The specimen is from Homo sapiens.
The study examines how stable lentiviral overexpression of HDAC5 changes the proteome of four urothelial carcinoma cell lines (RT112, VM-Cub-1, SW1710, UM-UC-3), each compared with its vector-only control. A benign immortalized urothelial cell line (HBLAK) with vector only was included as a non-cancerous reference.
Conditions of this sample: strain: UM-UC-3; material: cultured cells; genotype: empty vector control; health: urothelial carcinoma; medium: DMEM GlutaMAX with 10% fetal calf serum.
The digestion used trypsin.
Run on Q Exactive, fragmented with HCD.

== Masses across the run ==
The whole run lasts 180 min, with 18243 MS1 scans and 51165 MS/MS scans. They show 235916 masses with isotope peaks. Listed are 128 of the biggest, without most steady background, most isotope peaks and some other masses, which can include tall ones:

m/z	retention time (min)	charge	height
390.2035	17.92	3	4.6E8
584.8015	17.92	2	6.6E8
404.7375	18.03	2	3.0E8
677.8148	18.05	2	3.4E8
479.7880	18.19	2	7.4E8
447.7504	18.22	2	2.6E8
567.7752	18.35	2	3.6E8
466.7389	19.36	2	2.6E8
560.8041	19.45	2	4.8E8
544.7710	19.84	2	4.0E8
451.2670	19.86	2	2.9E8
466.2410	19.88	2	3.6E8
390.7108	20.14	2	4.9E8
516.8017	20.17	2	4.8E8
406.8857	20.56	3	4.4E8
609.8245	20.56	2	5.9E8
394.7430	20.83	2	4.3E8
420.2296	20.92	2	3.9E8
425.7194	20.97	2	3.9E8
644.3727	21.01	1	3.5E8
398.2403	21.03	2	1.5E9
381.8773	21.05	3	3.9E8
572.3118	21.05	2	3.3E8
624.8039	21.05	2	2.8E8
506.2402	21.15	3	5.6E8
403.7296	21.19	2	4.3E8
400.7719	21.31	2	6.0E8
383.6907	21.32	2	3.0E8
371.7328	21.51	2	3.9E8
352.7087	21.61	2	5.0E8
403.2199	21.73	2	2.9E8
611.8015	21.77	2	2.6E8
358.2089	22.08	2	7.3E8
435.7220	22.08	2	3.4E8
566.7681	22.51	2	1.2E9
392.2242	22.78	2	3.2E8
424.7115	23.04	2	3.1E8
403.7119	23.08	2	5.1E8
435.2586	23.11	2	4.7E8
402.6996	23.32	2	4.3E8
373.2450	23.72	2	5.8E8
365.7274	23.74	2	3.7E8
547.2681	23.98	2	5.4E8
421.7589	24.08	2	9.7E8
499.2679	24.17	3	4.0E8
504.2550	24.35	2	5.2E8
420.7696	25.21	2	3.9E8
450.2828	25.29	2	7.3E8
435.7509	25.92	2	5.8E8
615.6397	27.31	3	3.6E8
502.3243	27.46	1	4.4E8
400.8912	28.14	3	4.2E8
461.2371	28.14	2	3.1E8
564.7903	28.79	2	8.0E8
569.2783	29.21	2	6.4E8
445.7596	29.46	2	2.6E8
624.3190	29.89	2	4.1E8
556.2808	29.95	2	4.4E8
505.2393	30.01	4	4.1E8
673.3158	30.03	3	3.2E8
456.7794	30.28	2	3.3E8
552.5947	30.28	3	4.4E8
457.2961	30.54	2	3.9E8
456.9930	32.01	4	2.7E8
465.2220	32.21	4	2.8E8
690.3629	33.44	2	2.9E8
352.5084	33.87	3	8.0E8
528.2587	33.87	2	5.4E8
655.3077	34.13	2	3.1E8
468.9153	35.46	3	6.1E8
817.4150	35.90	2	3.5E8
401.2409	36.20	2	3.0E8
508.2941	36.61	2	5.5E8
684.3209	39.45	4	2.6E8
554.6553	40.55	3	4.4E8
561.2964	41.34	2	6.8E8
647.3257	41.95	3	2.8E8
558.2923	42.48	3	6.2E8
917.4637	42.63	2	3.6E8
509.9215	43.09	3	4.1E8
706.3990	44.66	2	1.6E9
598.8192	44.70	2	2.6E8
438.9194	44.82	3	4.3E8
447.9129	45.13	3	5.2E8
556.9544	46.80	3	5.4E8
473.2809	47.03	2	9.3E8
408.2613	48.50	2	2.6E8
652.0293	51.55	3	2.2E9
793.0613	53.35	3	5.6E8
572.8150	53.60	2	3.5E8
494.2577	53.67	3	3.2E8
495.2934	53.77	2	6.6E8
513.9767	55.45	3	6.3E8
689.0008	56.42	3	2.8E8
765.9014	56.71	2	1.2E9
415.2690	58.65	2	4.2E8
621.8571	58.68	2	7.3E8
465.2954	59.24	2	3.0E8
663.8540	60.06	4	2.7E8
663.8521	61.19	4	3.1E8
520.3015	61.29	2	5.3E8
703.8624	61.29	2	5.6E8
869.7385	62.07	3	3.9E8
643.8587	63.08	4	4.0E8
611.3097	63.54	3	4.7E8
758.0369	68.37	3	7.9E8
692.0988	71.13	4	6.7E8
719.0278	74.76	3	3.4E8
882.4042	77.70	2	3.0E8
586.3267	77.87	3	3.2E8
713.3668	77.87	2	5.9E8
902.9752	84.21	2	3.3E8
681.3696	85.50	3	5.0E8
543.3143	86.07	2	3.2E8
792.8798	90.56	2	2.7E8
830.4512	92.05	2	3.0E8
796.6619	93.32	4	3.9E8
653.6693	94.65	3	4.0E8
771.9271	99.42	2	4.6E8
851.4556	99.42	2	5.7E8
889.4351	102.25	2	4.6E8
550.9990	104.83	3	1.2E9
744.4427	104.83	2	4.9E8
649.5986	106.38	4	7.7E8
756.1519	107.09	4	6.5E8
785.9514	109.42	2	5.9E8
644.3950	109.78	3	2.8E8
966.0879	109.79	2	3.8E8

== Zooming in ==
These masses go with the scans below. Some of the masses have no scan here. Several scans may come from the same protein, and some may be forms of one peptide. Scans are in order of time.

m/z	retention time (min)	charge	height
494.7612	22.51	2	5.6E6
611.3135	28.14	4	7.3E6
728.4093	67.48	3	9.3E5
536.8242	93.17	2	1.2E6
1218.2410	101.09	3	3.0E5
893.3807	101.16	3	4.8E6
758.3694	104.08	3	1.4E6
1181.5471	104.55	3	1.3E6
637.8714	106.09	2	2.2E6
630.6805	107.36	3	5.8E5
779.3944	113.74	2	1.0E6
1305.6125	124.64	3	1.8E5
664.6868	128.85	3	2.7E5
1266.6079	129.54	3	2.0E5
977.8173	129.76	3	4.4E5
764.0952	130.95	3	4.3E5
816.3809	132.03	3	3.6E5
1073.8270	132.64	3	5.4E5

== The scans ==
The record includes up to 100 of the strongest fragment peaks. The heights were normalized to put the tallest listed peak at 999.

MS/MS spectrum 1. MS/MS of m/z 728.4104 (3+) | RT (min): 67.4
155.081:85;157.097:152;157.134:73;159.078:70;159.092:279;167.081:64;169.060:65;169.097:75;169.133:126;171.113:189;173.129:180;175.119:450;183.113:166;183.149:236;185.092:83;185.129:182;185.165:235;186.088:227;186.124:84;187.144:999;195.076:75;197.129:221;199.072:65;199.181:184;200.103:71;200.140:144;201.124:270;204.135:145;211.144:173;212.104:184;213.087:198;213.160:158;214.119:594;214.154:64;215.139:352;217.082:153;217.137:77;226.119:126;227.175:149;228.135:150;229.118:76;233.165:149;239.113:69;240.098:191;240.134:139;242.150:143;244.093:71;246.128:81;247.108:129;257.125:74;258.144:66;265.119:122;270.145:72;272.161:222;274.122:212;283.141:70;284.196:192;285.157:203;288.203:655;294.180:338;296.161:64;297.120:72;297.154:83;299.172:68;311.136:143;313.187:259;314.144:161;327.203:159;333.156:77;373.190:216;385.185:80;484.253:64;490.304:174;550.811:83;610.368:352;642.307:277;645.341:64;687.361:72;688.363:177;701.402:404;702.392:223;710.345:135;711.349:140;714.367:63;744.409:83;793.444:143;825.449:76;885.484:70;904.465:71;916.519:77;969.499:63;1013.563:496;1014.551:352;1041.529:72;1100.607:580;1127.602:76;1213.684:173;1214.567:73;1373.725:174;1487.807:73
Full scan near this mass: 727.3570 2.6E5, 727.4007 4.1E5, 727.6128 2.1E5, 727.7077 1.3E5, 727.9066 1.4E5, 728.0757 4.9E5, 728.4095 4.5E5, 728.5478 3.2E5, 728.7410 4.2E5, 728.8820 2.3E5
Candidate: VGQQAIVLC(+57.02)ISPSKPNPVFK as its M+1 isotope 0.90
Peaks accounted for:
- b2, 157.097
- y3^2, 197.129
- b3, 285.157
- y2, 294.180
- b5, 484.253
- y4, 490.304
- y10^2, 550.811
- y12^2, 687.361
- y6, 701.402
- y14^2, 793.444
- y8, 916.519
- b9, 969.499
- y9, 1013.563
- y10, 1100.607
- y11, 1213.684
- y12, 1373.725

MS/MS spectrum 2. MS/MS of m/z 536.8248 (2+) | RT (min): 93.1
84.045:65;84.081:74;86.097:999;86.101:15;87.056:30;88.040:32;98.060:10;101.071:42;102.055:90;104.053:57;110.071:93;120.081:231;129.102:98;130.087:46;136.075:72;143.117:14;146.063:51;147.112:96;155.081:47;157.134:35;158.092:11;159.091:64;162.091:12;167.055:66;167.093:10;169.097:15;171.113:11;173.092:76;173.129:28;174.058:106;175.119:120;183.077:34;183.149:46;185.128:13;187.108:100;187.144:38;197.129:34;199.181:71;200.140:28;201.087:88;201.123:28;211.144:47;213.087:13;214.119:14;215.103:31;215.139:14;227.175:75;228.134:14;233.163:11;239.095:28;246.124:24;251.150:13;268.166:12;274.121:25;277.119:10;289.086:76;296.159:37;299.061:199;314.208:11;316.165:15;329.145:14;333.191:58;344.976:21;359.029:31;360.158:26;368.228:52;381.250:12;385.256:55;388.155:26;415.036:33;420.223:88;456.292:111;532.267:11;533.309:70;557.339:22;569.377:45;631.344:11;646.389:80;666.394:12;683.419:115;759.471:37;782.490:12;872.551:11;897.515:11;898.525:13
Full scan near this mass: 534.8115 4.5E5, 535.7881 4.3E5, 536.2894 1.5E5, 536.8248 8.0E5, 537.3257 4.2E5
Candidate: EALLLLSWK 0.99
Peaks accounted for:
- E-18 immonium, 84.045
- K-17 immonium, 84.081
- L/I immonium, 86.097
- a1, 102.055
- y1-18, 129.102
- y1-17, 130.087
- y1, 147.112
- W immonium, 159.091
- a2, 173.092
- b2-18, 183.077
- b2, 201.087
- b3-18, 296.159
- internal-LLS, 314.208
- y2-17, 316.165
- y2, 333.191
- y3, 420.223
- y4, 533.309
- y5, 646.389
- y6, 759.471
- y7, 872.551

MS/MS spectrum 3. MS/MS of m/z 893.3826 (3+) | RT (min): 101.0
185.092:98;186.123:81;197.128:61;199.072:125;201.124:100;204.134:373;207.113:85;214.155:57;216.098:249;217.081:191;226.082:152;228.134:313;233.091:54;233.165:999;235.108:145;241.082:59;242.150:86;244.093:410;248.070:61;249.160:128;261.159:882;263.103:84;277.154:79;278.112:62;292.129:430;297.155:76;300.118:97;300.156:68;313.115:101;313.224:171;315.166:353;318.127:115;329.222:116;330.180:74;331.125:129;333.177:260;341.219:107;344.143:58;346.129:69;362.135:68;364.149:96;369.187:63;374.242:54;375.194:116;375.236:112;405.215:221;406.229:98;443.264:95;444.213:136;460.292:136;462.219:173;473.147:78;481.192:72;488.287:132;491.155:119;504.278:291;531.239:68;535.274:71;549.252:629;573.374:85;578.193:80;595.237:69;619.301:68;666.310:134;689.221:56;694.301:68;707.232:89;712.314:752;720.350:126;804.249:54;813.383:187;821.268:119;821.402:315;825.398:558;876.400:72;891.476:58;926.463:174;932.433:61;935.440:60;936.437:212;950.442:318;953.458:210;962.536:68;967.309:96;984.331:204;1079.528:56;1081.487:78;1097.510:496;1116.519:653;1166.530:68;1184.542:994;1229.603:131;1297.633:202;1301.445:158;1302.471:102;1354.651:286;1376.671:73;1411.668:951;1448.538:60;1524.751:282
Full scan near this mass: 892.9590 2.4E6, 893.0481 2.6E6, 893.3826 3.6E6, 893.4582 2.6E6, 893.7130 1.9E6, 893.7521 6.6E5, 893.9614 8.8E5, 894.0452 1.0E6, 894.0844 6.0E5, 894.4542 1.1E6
Candidate: not identified
A peptide near this m/z would explain some peaks: LFIGGLSFETTDESLR, charge 2, m/z 892.96; its peaks: b2 261.159, b3 374.242, y3 375.236, b5 488.287, y4 504.278, y5 619.301, y6 720.350, y7 821.402, y8 950.442, y9 1097.510, y10 1184.542, y11 1297.633, y12 1354.651, y13 1411.668, y14 1524.751

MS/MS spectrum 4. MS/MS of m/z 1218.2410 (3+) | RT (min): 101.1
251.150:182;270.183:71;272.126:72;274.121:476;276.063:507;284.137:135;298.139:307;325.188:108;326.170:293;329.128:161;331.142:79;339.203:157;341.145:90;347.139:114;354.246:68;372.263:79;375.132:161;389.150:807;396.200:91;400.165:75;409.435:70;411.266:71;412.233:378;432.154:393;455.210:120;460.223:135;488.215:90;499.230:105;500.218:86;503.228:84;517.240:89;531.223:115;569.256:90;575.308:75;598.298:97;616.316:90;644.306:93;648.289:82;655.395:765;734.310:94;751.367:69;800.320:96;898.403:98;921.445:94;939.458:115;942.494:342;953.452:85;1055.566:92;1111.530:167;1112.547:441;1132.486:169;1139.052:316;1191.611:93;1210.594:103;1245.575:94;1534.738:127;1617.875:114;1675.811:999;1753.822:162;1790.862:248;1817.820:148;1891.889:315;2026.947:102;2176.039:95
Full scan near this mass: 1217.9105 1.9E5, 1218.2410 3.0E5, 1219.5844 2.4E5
Candidate: IC(+57.02)DVGVSLPLDENM(+15.99)TVTDPEAC(+57.02)YIGTEPWKPK as its M+2 isotope 0.65; IC(+57.02)DVGVSLPLDEN(+0.98)M(+15.99)TVTDPEAC(+57.02)YIGTEPWKPK as its M+1 isotope 0.20
The 1 Da shift has two readings: isotope or deamidation.
Peaks accounted for (top candidate):
- b2, 274.121
- internal-PEA, 298.139
- internal-PLD, 326.170
- y3, 372.263
- internal-C(+57.02)DV, 375.132
- b3, 389.150
- internal-PWK, 412.233
- internal-C(+57.02)DVG, 432.154
- internal-PLDE, 455.210
- a4, 460.223
- b4, 488.215
- internal-PLDEN, 569.256
- a6, 616.316
- b6, 644.306
- y5, 655.395
- y8, 942.494
- y19-17^2, 1111.530
- y14, 1675.811
- y15, 1790.862
- y16, 1891.889

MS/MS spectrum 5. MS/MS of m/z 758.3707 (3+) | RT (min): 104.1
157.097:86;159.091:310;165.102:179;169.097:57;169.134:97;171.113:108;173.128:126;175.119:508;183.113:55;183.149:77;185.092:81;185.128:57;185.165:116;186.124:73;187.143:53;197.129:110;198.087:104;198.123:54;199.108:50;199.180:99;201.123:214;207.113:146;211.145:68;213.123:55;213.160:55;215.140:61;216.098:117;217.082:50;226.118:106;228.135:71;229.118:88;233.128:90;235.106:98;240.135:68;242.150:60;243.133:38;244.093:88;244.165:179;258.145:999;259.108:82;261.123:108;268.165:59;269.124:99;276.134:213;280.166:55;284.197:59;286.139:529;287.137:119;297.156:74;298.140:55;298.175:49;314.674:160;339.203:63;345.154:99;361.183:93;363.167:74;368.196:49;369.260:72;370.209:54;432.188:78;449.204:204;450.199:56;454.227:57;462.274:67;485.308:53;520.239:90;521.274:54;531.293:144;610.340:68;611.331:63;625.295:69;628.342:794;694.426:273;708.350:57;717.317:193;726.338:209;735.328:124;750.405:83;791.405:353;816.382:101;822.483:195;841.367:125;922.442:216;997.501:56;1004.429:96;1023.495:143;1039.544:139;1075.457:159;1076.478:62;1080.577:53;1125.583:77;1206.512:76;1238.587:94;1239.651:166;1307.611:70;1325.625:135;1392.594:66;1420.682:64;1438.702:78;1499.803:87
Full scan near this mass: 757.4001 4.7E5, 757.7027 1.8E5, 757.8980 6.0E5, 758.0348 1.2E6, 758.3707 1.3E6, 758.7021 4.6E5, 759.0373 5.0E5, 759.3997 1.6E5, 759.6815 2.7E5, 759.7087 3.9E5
Candidate: VAIAGAPVTVWMAYDTGYTER as its M+2 isotope 0.90
Peaks accounted for:
- W immonium, 159.091
- b2, 171.113
- y1, 175.119
- b3, 284.197
- y2-17, 287.137
- y5, 625.295
- y6, 726.338
- y7, 841.367
- y8, 1004.429
- y9, 1075.457
- y10, 1206.512
- y11, 1392.594

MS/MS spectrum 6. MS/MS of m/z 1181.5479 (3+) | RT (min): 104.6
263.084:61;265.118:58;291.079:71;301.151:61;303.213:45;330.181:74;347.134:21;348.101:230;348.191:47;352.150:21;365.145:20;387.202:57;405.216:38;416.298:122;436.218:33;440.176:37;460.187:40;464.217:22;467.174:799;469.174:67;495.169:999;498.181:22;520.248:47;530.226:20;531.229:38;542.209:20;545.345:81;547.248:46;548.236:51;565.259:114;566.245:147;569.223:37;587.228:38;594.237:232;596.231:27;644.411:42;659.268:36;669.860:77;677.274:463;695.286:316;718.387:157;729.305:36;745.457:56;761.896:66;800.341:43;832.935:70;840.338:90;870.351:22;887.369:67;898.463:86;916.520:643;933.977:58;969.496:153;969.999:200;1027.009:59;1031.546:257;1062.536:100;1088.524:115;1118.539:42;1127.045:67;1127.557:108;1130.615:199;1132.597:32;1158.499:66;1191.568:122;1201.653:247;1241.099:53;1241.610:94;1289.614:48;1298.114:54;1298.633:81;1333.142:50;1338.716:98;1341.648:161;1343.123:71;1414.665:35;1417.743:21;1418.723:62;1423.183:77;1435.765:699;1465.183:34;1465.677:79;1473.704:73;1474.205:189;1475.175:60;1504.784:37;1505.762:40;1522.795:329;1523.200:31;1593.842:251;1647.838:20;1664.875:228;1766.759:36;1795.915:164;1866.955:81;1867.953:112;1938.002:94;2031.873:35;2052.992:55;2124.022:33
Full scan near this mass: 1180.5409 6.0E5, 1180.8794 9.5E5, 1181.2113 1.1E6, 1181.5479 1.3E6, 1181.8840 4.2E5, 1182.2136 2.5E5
Candidate: unknown

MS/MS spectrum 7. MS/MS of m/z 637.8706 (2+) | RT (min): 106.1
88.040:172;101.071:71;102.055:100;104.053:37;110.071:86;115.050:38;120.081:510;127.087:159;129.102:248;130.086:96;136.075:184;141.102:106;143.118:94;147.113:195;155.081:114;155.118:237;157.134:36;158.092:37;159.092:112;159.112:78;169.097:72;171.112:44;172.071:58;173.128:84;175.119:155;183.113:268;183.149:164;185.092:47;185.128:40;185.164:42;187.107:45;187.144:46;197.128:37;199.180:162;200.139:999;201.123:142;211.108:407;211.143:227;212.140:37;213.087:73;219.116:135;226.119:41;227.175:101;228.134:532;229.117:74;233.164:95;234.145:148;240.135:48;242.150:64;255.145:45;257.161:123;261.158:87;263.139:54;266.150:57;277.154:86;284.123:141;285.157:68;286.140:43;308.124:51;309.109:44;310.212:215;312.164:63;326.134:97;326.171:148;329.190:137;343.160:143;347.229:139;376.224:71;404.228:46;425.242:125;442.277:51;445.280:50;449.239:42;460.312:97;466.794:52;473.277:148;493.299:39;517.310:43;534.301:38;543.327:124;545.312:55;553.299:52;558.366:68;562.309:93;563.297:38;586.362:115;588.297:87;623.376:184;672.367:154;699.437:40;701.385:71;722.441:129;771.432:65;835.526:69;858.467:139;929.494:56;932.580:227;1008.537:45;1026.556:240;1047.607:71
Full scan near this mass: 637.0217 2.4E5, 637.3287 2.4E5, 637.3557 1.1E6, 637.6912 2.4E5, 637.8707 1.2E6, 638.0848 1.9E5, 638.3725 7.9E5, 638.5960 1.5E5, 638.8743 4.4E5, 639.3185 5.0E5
Candidate: NLDPLVYLLSK 0.99
Peaks accounted for:
- D immonium, 88.040
- y1-18, 129.102
- y1-17, 130.086
- Y immonium, 136.075
- y1, 147.113
- a2, 200.139
- b2-17, 211.108
- b2, 228.134
- y2, 234.145
- internal-PLV, 310.212
- b3-17, 326.134
- internal-LDP, 326.171
- b3, 343.160
- y3, 347.229
- internal-LVY, 376.224
- internal-DPLV, 425.242
- y4, 460.312
- y8^2, 466.794
- internal-PLVY, 473.277
- b5, 553.299
- internal-PLVYL, 586.362
- y5, 623.376
- y6, 722.441
- y7, 835.526
- y8, 932.580
- y9, 1047.607

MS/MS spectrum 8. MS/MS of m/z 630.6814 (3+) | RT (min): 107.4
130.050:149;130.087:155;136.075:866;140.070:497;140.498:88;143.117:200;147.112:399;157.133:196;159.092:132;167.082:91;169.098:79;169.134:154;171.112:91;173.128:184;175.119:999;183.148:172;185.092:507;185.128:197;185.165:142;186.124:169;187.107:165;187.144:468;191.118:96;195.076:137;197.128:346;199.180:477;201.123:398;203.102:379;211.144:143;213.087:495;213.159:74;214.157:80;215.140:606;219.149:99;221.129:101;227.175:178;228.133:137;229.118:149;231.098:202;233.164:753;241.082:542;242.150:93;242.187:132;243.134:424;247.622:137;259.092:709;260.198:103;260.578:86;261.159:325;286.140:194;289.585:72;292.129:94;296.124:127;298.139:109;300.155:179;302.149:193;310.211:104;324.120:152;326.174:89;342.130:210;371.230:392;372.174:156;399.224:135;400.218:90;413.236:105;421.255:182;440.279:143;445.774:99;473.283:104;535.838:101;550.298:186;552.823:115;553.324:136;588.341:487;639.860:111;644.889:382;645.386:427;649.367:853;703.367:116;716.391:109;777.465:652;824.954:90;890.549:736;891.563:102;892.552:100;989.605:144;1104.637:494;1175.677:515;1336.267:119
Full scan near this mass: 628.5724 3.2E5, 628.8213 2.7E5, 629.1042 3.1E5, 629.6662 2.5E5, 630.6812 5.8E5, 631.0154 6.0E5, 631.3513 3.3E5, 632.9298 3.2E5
Candidate: ETEEILADVLKVEVFR 0.99
Peaks accounted for:
- y1, 175.119
- a2, 203.102
- b2-18, 213.087
- b2, 231.098
- internal-ADV, 286.140
- internal-LAD, 300.155
- b3-18, 342.130
- internal-EEI, 372.174
- internal-LADV, 399.224
- internal-ILAD, 413.236
- y3, 421.255
- y7^2, 445.774
- y4, 550.298
- y9^2, 552.823
- y9^2 13C, 553.324
- y10^2, 588.341
- y11^2, 644.889
- y11^2 13C, 645.386
- y5, 649.367
- y6, 777.465
- y7, 890.549
- y8, 989.605
- y9, 1104.637
- y10, 1175.677

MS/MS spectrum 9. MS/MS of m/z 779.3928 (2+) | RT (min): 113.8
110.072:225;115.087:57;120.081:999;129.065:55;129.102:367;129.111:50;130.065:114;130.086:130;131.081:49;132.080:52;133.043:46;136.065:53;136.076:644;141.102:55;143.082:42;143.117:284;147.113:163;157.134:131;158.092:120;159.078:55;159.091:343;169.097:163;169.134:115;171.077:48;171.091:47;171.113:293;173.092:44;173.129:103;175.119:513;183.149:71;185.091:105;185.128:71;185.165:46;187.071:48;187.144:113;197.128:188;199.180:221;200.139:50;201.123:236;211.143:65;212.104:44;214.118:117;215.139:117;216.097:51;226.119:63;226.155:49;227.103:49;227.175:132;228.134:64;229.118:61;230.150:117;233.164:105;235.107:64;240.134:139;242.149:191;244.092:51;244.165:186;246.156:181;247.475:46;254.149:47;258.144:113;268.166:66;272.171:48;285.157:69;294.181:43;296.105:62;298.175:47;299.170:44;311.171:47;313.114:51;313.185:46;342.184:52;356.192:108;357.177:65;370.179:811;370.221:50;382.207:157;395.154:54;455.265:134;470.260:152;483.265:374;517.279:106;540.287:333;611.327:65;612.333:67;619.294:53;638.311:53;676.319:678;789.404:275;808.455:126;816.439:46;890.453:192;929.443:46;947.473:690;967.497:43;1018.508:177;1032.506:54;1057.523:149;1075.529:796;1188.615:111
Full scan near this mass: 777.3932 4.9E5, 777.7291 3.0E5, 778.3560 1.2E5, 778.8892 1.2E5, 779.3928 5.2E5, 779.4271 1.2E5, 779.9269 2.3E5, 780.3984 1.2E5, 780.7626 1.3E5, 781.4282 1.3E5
Candidate: C(+39.99)LLLGAGTLGC(+57.02)NVAR 0.70
Peaks accounted for:
- C(cam) immonium, 133.043
- y1-17, 158.092
- y1, 175.119
- internal-LGA, 242.149
- y2, 246.156
- internal-NVA, 285.157
- internal-LGAG, 299.170
- a3, 342.184
- b3, 370.179
- a4, 455.265
- b4, 483.265
- b5, 540.287
- b6, 611.327
- y5, 619.294
- y6, 676.319
- y7, 789.404
- y8, 890.453
- y9, 947.473
- y10, 1018.508
- y11-18, 1057.523
- y11, 1075.529
- y12, 1188.615

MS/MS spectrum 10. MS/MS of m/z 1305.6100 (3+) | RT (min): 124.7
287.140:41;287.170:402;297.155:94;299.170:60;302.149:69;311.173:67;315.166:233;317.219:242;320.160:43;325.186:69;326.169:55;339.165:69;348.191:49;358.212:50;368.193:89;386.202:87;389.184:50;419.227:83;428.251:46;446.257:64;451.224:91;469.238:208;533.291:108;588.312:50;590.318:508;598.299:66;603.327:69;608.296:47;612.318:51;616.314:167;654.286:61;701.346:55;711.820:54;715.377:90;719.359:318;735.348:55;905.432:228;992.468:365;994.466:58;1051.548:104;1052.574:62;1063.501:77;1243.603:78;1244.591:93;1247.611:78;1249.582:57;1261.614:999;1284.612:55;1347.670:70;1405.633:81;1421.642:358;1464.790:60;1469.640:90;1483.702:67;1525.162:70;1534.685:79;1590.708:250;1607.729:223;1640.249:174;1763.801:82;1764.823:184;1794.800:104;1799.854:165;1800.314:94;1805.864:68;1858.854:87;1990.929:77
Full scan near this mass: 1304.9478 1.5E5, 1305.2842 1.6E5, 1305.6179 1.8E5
Candidate: SAGVATFVIQEEFDRFTGYWWC(+57.02)PTASWEGSEGLK as its M+3 isotope 0.45; SAGVATFVIQ(+0.98)EEFDRFTGYWWC(+57.02)PTASWEGSEGLK as its M+2 isotope 0.45
The 1 Da shift has two readings: isotope or deamidation.
Peaks accounted for (top candidate):
- a4, 287.170
- b4-18, 297.155
- internal-AGVA, 299.170
- internal-ATF-18, 302.149
- b4, 315.166
- y3, 317.219
- internal-ATF, 320.160
- internal-TFV, 348.191
- b5-18, 368.193
- b5, 386.202
- internal-VATF, 419.227
- y4-18, 428.251
- y4, 446.257
- b6-18, 469.238
- y5, 533.291
- y6, 590.318
- b7-18, 616.314
- y7-18, 701.346
- b8-18, 715.377
- y7, 719.359
- y8, 905.432
- y9, 992.468
- y10, 1063.501
- y12-18, 1243.603
- y12-17, 1244.591
- y12, 1261.614
- y13, 1421.642
- y24^2, 1469.640
- y25-17^2, 1525.162
- y14-17, 1590.708
- y14, 1607.729
- y29^2, 1763.801

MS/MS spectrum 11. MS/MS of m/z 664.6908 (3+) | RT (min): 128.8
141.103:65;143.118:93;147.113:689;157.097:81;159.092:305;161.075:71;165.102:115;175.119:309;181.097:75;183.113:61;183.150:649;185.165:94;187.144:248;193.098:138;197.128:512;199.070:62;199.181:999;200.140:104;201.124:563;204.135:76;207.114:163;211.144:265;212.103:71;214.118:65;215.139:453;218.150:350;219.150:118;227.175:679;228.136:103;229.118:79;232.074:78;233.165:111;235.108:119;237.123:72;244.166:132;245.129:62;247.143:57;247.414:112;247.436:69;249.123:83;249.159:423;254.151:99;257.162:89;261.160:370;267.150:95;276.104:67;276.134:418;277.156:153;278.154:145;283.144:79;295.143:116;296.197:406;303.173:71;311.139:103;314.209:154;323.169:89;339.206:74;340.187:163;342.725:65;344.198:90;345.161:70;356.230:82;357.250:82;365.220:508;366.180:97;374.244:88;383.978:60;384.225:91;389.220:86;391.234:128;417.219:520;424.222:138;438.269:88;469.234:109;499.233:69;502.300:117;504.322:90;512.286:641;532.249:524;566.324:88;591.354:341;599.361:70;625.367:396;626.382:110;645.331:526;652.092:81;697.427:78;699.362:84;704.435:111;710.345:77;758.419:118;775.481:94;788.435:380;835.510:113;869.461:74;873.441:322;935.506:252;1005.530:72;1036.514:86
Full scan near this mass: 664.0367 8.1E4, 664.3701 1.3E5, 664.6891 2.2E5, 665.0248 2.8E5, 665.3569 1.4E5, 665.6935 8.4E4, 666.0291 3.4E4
Candidate: LIFQPIEESFYIFFAK 0.99
Peaks accounted for:
- y1, 147.113
- y3^2, 183.113
- a2, 199.181
- y2-18, 200.140
- y2-17, 201.124
- y2, 218.150
- b2, 227.175
- internal-QPI, 339.206
- internal-PIE, 340.187
- b3-18, 356.230
- y3, 365.220
- internal-FFA, 366.180
- b3, 374.244
- internal-IFQ, 389.220
- internal-FYI, 424.222
- b4, 502.300
- y4, 512.286
- b5, 599.361
- y5, 625.367
- y6, 788.435
- y7, 935.506

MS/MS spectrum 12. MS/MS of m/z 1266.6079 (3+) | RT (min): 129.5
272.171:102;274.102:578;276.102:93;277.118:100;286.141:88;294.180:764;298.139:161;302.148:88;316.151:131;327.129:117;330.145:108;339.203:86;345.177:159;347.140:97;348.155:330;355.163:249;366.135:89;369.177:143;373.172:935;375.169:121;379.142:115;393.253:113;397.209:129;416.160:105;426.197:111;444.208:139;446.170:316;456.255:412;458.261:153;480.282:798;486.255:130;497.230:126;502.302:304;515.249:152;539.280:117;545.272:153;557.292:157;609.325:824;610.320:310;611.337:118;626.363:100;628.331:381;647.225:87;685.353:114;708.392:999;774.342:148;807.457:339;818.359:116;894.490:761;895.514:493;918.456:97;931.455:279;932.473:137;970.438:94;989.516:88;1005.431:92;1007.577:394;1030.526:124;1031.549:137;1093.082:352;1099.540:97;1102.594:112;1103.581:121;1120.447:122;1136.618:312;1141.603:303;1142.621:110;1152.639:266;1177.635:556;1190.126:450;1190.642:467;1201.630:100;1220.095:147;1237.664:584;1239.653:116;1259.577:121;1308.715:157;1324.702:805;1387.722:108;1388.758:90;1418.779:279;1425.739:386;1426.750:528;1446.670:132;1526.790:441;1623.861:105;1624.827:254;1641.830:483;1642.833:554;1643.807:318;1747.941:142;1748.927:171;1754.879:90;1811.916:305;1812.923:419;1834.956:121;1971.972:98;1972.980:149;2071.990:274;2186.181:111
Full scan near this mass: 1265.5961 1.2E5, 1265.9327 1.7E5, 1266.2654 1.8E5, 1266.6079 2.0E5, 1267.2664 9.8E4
Candidate: GSEVIAAGM(+15.99)VVNDWC(+57.02)AFC(+57.02)GLDTTSTELSVVESVFK as its M+3 isotope 0.85
Peaks accounted for:
- b3, 274.102
- internal-AGM(+15.99), 276.102
- internal-GLD, 286.141
- y2, 294.180
- internal-SEV-18, 298.139
- internal-SEV, 316.151
- a4, 345.177
- internal-AAGM(+15.99), 347.140
- b4-18, 355.163
- b4, 373.172
- internal-AGM(+15.99)V, 375.169
- internal-C(+57.02)AF, 379.142
- y3, 393.253
- internal-C(+57.02)GLD, 446.170
- a5, 458.261
- y4, 480.282
- b5, 486.255
- b6-18, 539.280
- b6, 557.292
- y5, 609.325
- b7-18, 610.320
- b7, 628.331
- b8, 685.353
- y6, 708.392
- y7, 807.457
- y8, 894.490
- b10, 931.455
- y9, 1007.577
- b11, 1030.526
- y10, 1136.618
- y11, 1237.664
- b13, 1259.577
- y12, 1324.702
- y13, 1425.739
- y13 13C, 1426.750
- y14, 1526.790
- y15, 1641.830
- y15 13C, 1642.833
- y16, 1754.879
- y17, 1811.916
- y17 13C, 1812.923
- y18, 1971.972
- y18 13C, 1972.980

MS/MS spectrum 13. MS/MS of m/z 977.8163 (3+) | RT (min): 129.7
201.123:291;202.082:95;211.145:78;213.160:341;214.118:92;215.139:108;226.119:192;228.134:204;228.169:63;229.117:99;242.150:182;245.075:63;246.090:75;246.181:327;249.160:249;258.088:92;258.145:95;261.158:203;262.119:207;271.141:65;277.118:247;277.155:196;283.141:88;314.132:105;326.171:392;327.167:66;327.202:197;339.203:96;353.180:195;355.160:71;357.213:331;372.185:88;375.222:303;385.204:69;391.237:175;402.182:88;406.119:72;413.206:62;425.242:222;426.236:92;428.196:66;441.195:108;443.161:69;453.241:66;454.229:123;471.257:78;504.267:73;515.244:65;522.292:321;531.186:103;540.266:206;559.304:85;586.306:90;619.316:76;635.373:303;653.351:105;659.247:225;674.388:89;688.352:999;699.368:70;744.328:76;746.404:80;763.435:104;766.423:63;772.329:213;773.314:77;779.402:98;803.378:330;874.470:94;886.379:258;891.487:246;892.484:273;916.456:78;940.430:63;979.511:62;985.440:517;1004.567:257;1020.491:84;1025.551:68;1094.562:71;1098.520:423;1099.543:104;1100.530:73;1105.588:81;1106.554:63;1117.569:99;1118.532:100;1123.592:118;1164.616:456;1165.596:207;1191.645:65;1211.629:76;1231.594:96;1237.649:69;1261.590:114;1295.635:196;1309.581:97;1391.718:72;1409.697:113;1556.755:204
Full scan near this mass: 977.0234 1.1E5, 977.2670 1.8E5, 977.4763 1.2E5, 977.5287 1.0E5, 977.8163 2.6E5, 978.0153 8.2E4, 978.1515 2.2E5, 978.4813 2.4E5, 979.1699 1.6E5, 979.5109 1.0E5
Candidate: LVNPC(+57.02)SGEGAIYLFNMC(+57.02)LQQLFEVK as its M+1 isotope 0.99
Peaks accounted for:
- b2, 213.160
- y2-18, 228.169
- internal-GAI, 242.150
- y2, 246.181
- b3, 327.202
- y3-18, 357.213
- y3, 375.222
- internal-C(+57.02)LQ, 402.182
- internal-NMC(+57.02), 406.119
- y4, 522.292
- internal-PC(+57.02)SGE, 531.186
- y5, 635.373
- y6-17, 746.404
- y6, 763.435
- y7-17, 874.470
- y7, 891.487
- y7 13C, 892.484
- b10, 985.440
- y8, 1004.567
- b11, 1098.520
- y9, 1164.616
- b12, 1261.590
- y10, 1295.635
- y11, 1409.697
- y12, 1556.755

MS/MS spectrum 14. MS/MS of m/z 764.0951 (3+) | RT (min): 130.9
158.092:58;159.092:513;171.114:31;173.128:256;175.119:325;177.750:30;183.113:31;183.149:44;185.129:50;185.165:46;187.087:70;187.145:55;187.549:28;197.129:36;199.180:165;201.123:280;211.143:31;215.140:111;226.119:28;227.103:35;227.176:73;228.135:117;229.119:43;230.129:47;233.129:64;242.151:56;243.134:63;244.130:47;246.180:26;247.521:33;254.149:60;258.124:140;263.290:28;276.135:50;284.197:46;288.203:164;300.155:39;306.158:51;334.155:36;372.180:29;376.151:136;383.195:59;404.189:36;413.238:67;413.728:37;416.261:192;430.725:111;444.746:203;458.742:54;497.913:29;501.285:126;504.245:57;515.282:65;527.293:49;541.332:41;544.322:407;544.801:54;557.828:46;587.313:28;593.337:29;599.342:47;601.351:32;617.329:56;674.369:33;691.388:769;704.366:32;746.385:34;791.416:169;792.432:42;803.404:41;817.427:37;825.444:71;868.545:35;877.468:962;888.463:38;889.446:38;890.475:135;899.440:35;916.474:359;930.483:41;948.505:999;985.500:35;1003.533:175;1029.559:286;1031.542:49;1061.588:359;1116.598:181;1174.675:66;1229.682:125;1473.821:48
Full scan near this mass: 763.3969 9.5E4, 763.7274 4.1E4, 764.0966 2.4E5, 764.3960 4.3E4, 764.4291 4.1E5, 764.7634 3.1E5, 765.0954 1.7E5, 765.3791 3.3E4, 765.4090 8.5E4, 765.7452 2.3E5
Candidate: LSPYDKLEGLLIAWFQQIR 0.99
Peaks accounted for:
- y1-17, 158.092
- W immonium, 159.092
- internal-GL, 171.114
- a2, 173.128
- y1, 175.119
- b2-18, 183.113
- internal-IA, 185.129
- internal-LL-28, 199.180
- b2, 201.123
- internal-LE-28, 215.140
- internal-LL, 227.176
- internal-AW-28, 230.129
- internal-QI, 242.151
- internal-LE, 243.134
- internal-DK, 244.130
- internal-AW, 258.124
- internal-FQ, 276.135
- internal-GLL, 284.197
- y2, 288.203
- internal-LEG, 300.155
- internal-WF-28, 306.158
- internal-WF, 334.155
- internal-PYD, 376.151
- internal-LEGL, 413.238
- y3, 416.261
- y6-17^2, 430.725
- internal-PYDK, 504.245
- y4-17, 527.293
- y4, 544.322
- internal-PYDKL, 617.329
- y5, 691.388
- b6, 704.366
- y6, 877.468
- y7, 948.505
- b9-18, 985.500
- y8, 1061.588
- b10, 1116.598
- y9, 1174.675
- b11, 1229.682
- y12, 1473.821

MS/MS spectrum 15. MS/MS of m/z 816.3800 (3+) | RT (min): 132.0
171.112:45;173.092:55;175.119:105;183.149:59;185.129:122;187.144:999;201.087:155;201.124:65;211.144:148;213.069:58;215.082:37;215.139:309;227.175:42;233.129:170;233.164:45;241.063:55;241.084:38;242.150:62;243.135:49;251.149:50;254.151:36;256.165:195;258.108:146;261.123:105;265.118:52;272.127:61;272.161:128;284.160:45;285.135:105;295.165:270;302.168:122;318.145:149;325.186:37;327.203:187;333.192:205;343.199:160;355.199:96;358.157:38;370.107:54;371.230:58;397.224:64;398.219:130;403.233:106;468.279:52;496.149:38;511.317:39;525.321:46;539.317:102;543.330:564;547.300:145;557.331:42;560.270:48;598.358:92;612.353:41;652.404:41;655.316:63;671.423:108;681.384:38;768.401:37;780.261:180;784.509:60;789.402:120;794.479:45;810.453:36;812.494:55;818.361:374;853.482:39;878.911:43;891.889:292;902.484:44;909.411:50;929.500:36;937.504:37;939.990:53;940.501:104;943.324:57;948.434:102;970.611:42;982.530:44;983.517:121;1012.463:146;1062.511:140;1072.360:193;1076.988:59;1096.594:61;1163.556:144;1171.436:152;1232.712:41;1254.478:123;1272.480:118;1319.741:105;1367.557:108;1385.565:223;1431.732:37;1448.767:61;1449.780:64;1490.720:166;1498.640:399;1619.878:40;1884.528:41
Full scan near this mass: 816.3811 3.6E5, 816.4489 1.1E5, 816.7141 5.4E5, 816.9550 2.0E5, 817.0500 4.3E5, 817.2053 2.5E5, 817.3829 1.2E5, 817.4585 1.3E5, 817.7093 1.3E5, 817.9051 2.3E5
Candidate: C(+39.99)PESGEHYEVTLLHFLQEYL 0.75
Peaks accounted for:
- a2, 213.069
- b2, 241.063
- y2, 295.165
- b3, 370.107
- internal-LHF, 398.219
- b5-18, 496.149
- b7, 780.261
- b14^2, 818.361
- b15^2, 891.889
- b8, 943.324
- b16^2, 948.434
- b17^2, 1012.463
- b9, 1072.360
- b18^2, 1076.988
- b10, 1171.436
- b11-18, 1254.478
- b11, 1272.480
- b12-18, 1367.557
- b12, 1385.565
- b13, 1498.640

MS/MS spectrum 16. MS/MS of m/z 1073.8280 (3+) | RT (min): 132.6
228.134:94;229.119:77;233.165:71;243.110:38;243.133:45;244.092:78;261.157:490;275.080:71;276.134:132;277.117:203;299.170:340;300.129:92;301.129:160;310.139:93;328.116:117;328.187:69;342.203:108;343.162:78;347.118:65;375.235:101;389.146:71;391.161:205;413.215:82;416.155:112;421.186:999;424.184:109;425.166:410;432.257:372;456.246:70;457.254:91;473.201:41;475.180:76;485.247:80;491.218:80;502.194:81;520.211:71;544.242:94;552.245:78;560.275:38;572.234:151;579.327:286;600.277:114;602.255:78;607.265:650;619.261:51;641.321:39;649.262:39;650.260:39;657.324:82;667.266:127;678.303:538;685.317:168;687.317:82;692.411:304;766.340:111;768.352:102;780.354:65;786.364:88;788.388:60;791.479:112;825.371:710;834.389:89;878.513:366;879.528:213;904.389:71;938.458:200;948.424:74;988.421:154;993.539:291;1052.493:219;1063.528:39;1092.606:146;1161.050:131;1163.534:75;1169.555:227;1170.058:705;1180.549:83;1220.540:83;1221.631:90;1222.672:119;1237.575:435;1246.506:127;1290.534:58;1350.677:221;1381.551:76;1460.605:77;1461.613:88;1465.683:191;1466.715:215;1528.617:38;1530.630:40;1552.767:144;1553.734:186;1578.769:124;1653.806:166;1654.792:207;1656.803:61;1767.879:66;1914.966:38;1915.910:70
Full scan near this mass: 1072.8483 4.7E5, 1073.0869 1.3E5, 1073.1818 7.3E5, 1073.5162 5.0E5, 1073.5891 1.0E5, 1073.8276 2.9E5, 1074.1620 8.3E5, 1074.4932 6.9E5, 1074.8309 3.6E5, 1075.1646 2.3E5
Candidate: ALNWDSFNTGDC(+57.02)FILDLGQNIFAWC(+57.02)GGK 0.99
Peaks accounted for:
- y3, 261.157
- internal-C(+57.02)GG, 275.080
- b3, 299.170
- internal-GQN, 300.129
- internal-ILD, 342.203
- internal-WDS, 389.146
- internal-LGQN, 413.215
- internal-NWD, 416.155
- y4, 421.186
- a4, 457.254
- b4, 485.247
- b5, 600.277
- y5, 607.265
- y6, 678.303
- b6, 687.317
- y7, 825.371
- b7, 834.389
- y8, 938.458
- b8, 948.424
- y9, 1052.493
- y10-17, 1163.534
- y10, 1180.549
- y11-17, 1220.540
- y11, 1237.575
- y12, 1350.677
- b12, 1381.551
- y13, 1465.683
- b13, 1528.617
- y14, 1578.769

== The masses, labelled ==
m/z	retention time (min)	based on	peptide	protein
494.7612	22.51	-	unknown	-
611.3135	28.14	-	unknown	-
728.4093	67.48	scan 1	VGQQAIVLC(+57.02)ISPSKPNPVFK as its M+1 isotope	-
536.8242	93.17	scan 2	EALLLLSWK	DPP9
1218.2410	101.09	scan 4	IC(+57.02)DVGVSLPLDENM(+15.99)TVTDPEAC(+57.02)YIGTEPWKPK as its M+2 isotope (uncertain)	PBK
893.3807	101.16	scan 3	unknown	-
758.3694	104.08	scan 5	VAIAGAPVTVWMAYDTGYTER as its M+2 isotope	DPP9
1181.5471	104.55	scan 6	unknown	-
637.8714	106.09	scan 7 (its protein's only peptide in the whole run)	NLDPLVYLLSK	TUBGCP2 (rests on one peptide)
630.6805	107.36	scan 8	ETEEILADVLKVEVFR	EIF6
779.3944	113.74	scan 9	C(+39.99)LLLGAGTLGC(+57.02)NVAR (uncertain)	ATG7, if the peptide is right
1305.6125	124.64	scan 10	SAGVATFVIQEEFDRFTGYWWC(+57.02)PTASWEGSEGLK as its M+3 isotope (uncertain)	DPP9
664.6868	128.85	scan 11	LIFQPIEESFYIFFAK	RFT1
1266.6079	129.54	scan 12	GSEVIAAGM(+15.99)VVNDWC(+57.02)AFC(+57.02)GLDTTSTELSVVESVFK as its M+3 isotope	EIF6
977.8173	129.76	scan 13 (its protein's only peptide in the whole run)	LVNPC(+57.02)SGEGAIYLFNMC(+57.02)LQQLFEVK as its M+1 isotope	RNASEH2B (rests on one peptide)
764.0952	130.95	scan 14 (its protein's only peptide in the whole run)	LSPYDKLEGLLIAWFQQIR	CENPB (rests on one peptide)
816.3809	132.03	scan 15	C(+39.99)PESGEHYEVTLLHFLQEYL (uncertain)	DPP9, if the peptide is right
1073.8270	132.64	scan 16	ALNWDSFNTGDC(+57.02)FILDLGQNIFAWC(+57.02)GGK	CAPG

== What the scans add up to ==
- Scans 2, 5 and 10: 3 peptides of Dipeptidyl peptidase 9 (DPP9, Q86TI2). These scans cover residues 98-106, 238-271 and 749-769 of its 863 residues. Scan 15 may belong here too.
- Scans 8 and 12: 2 peptides of Eukaryotic translation initiation factor 6 (EIF6, P56537). These scans cover residues 124-139 and 189-223 of its 245 residues.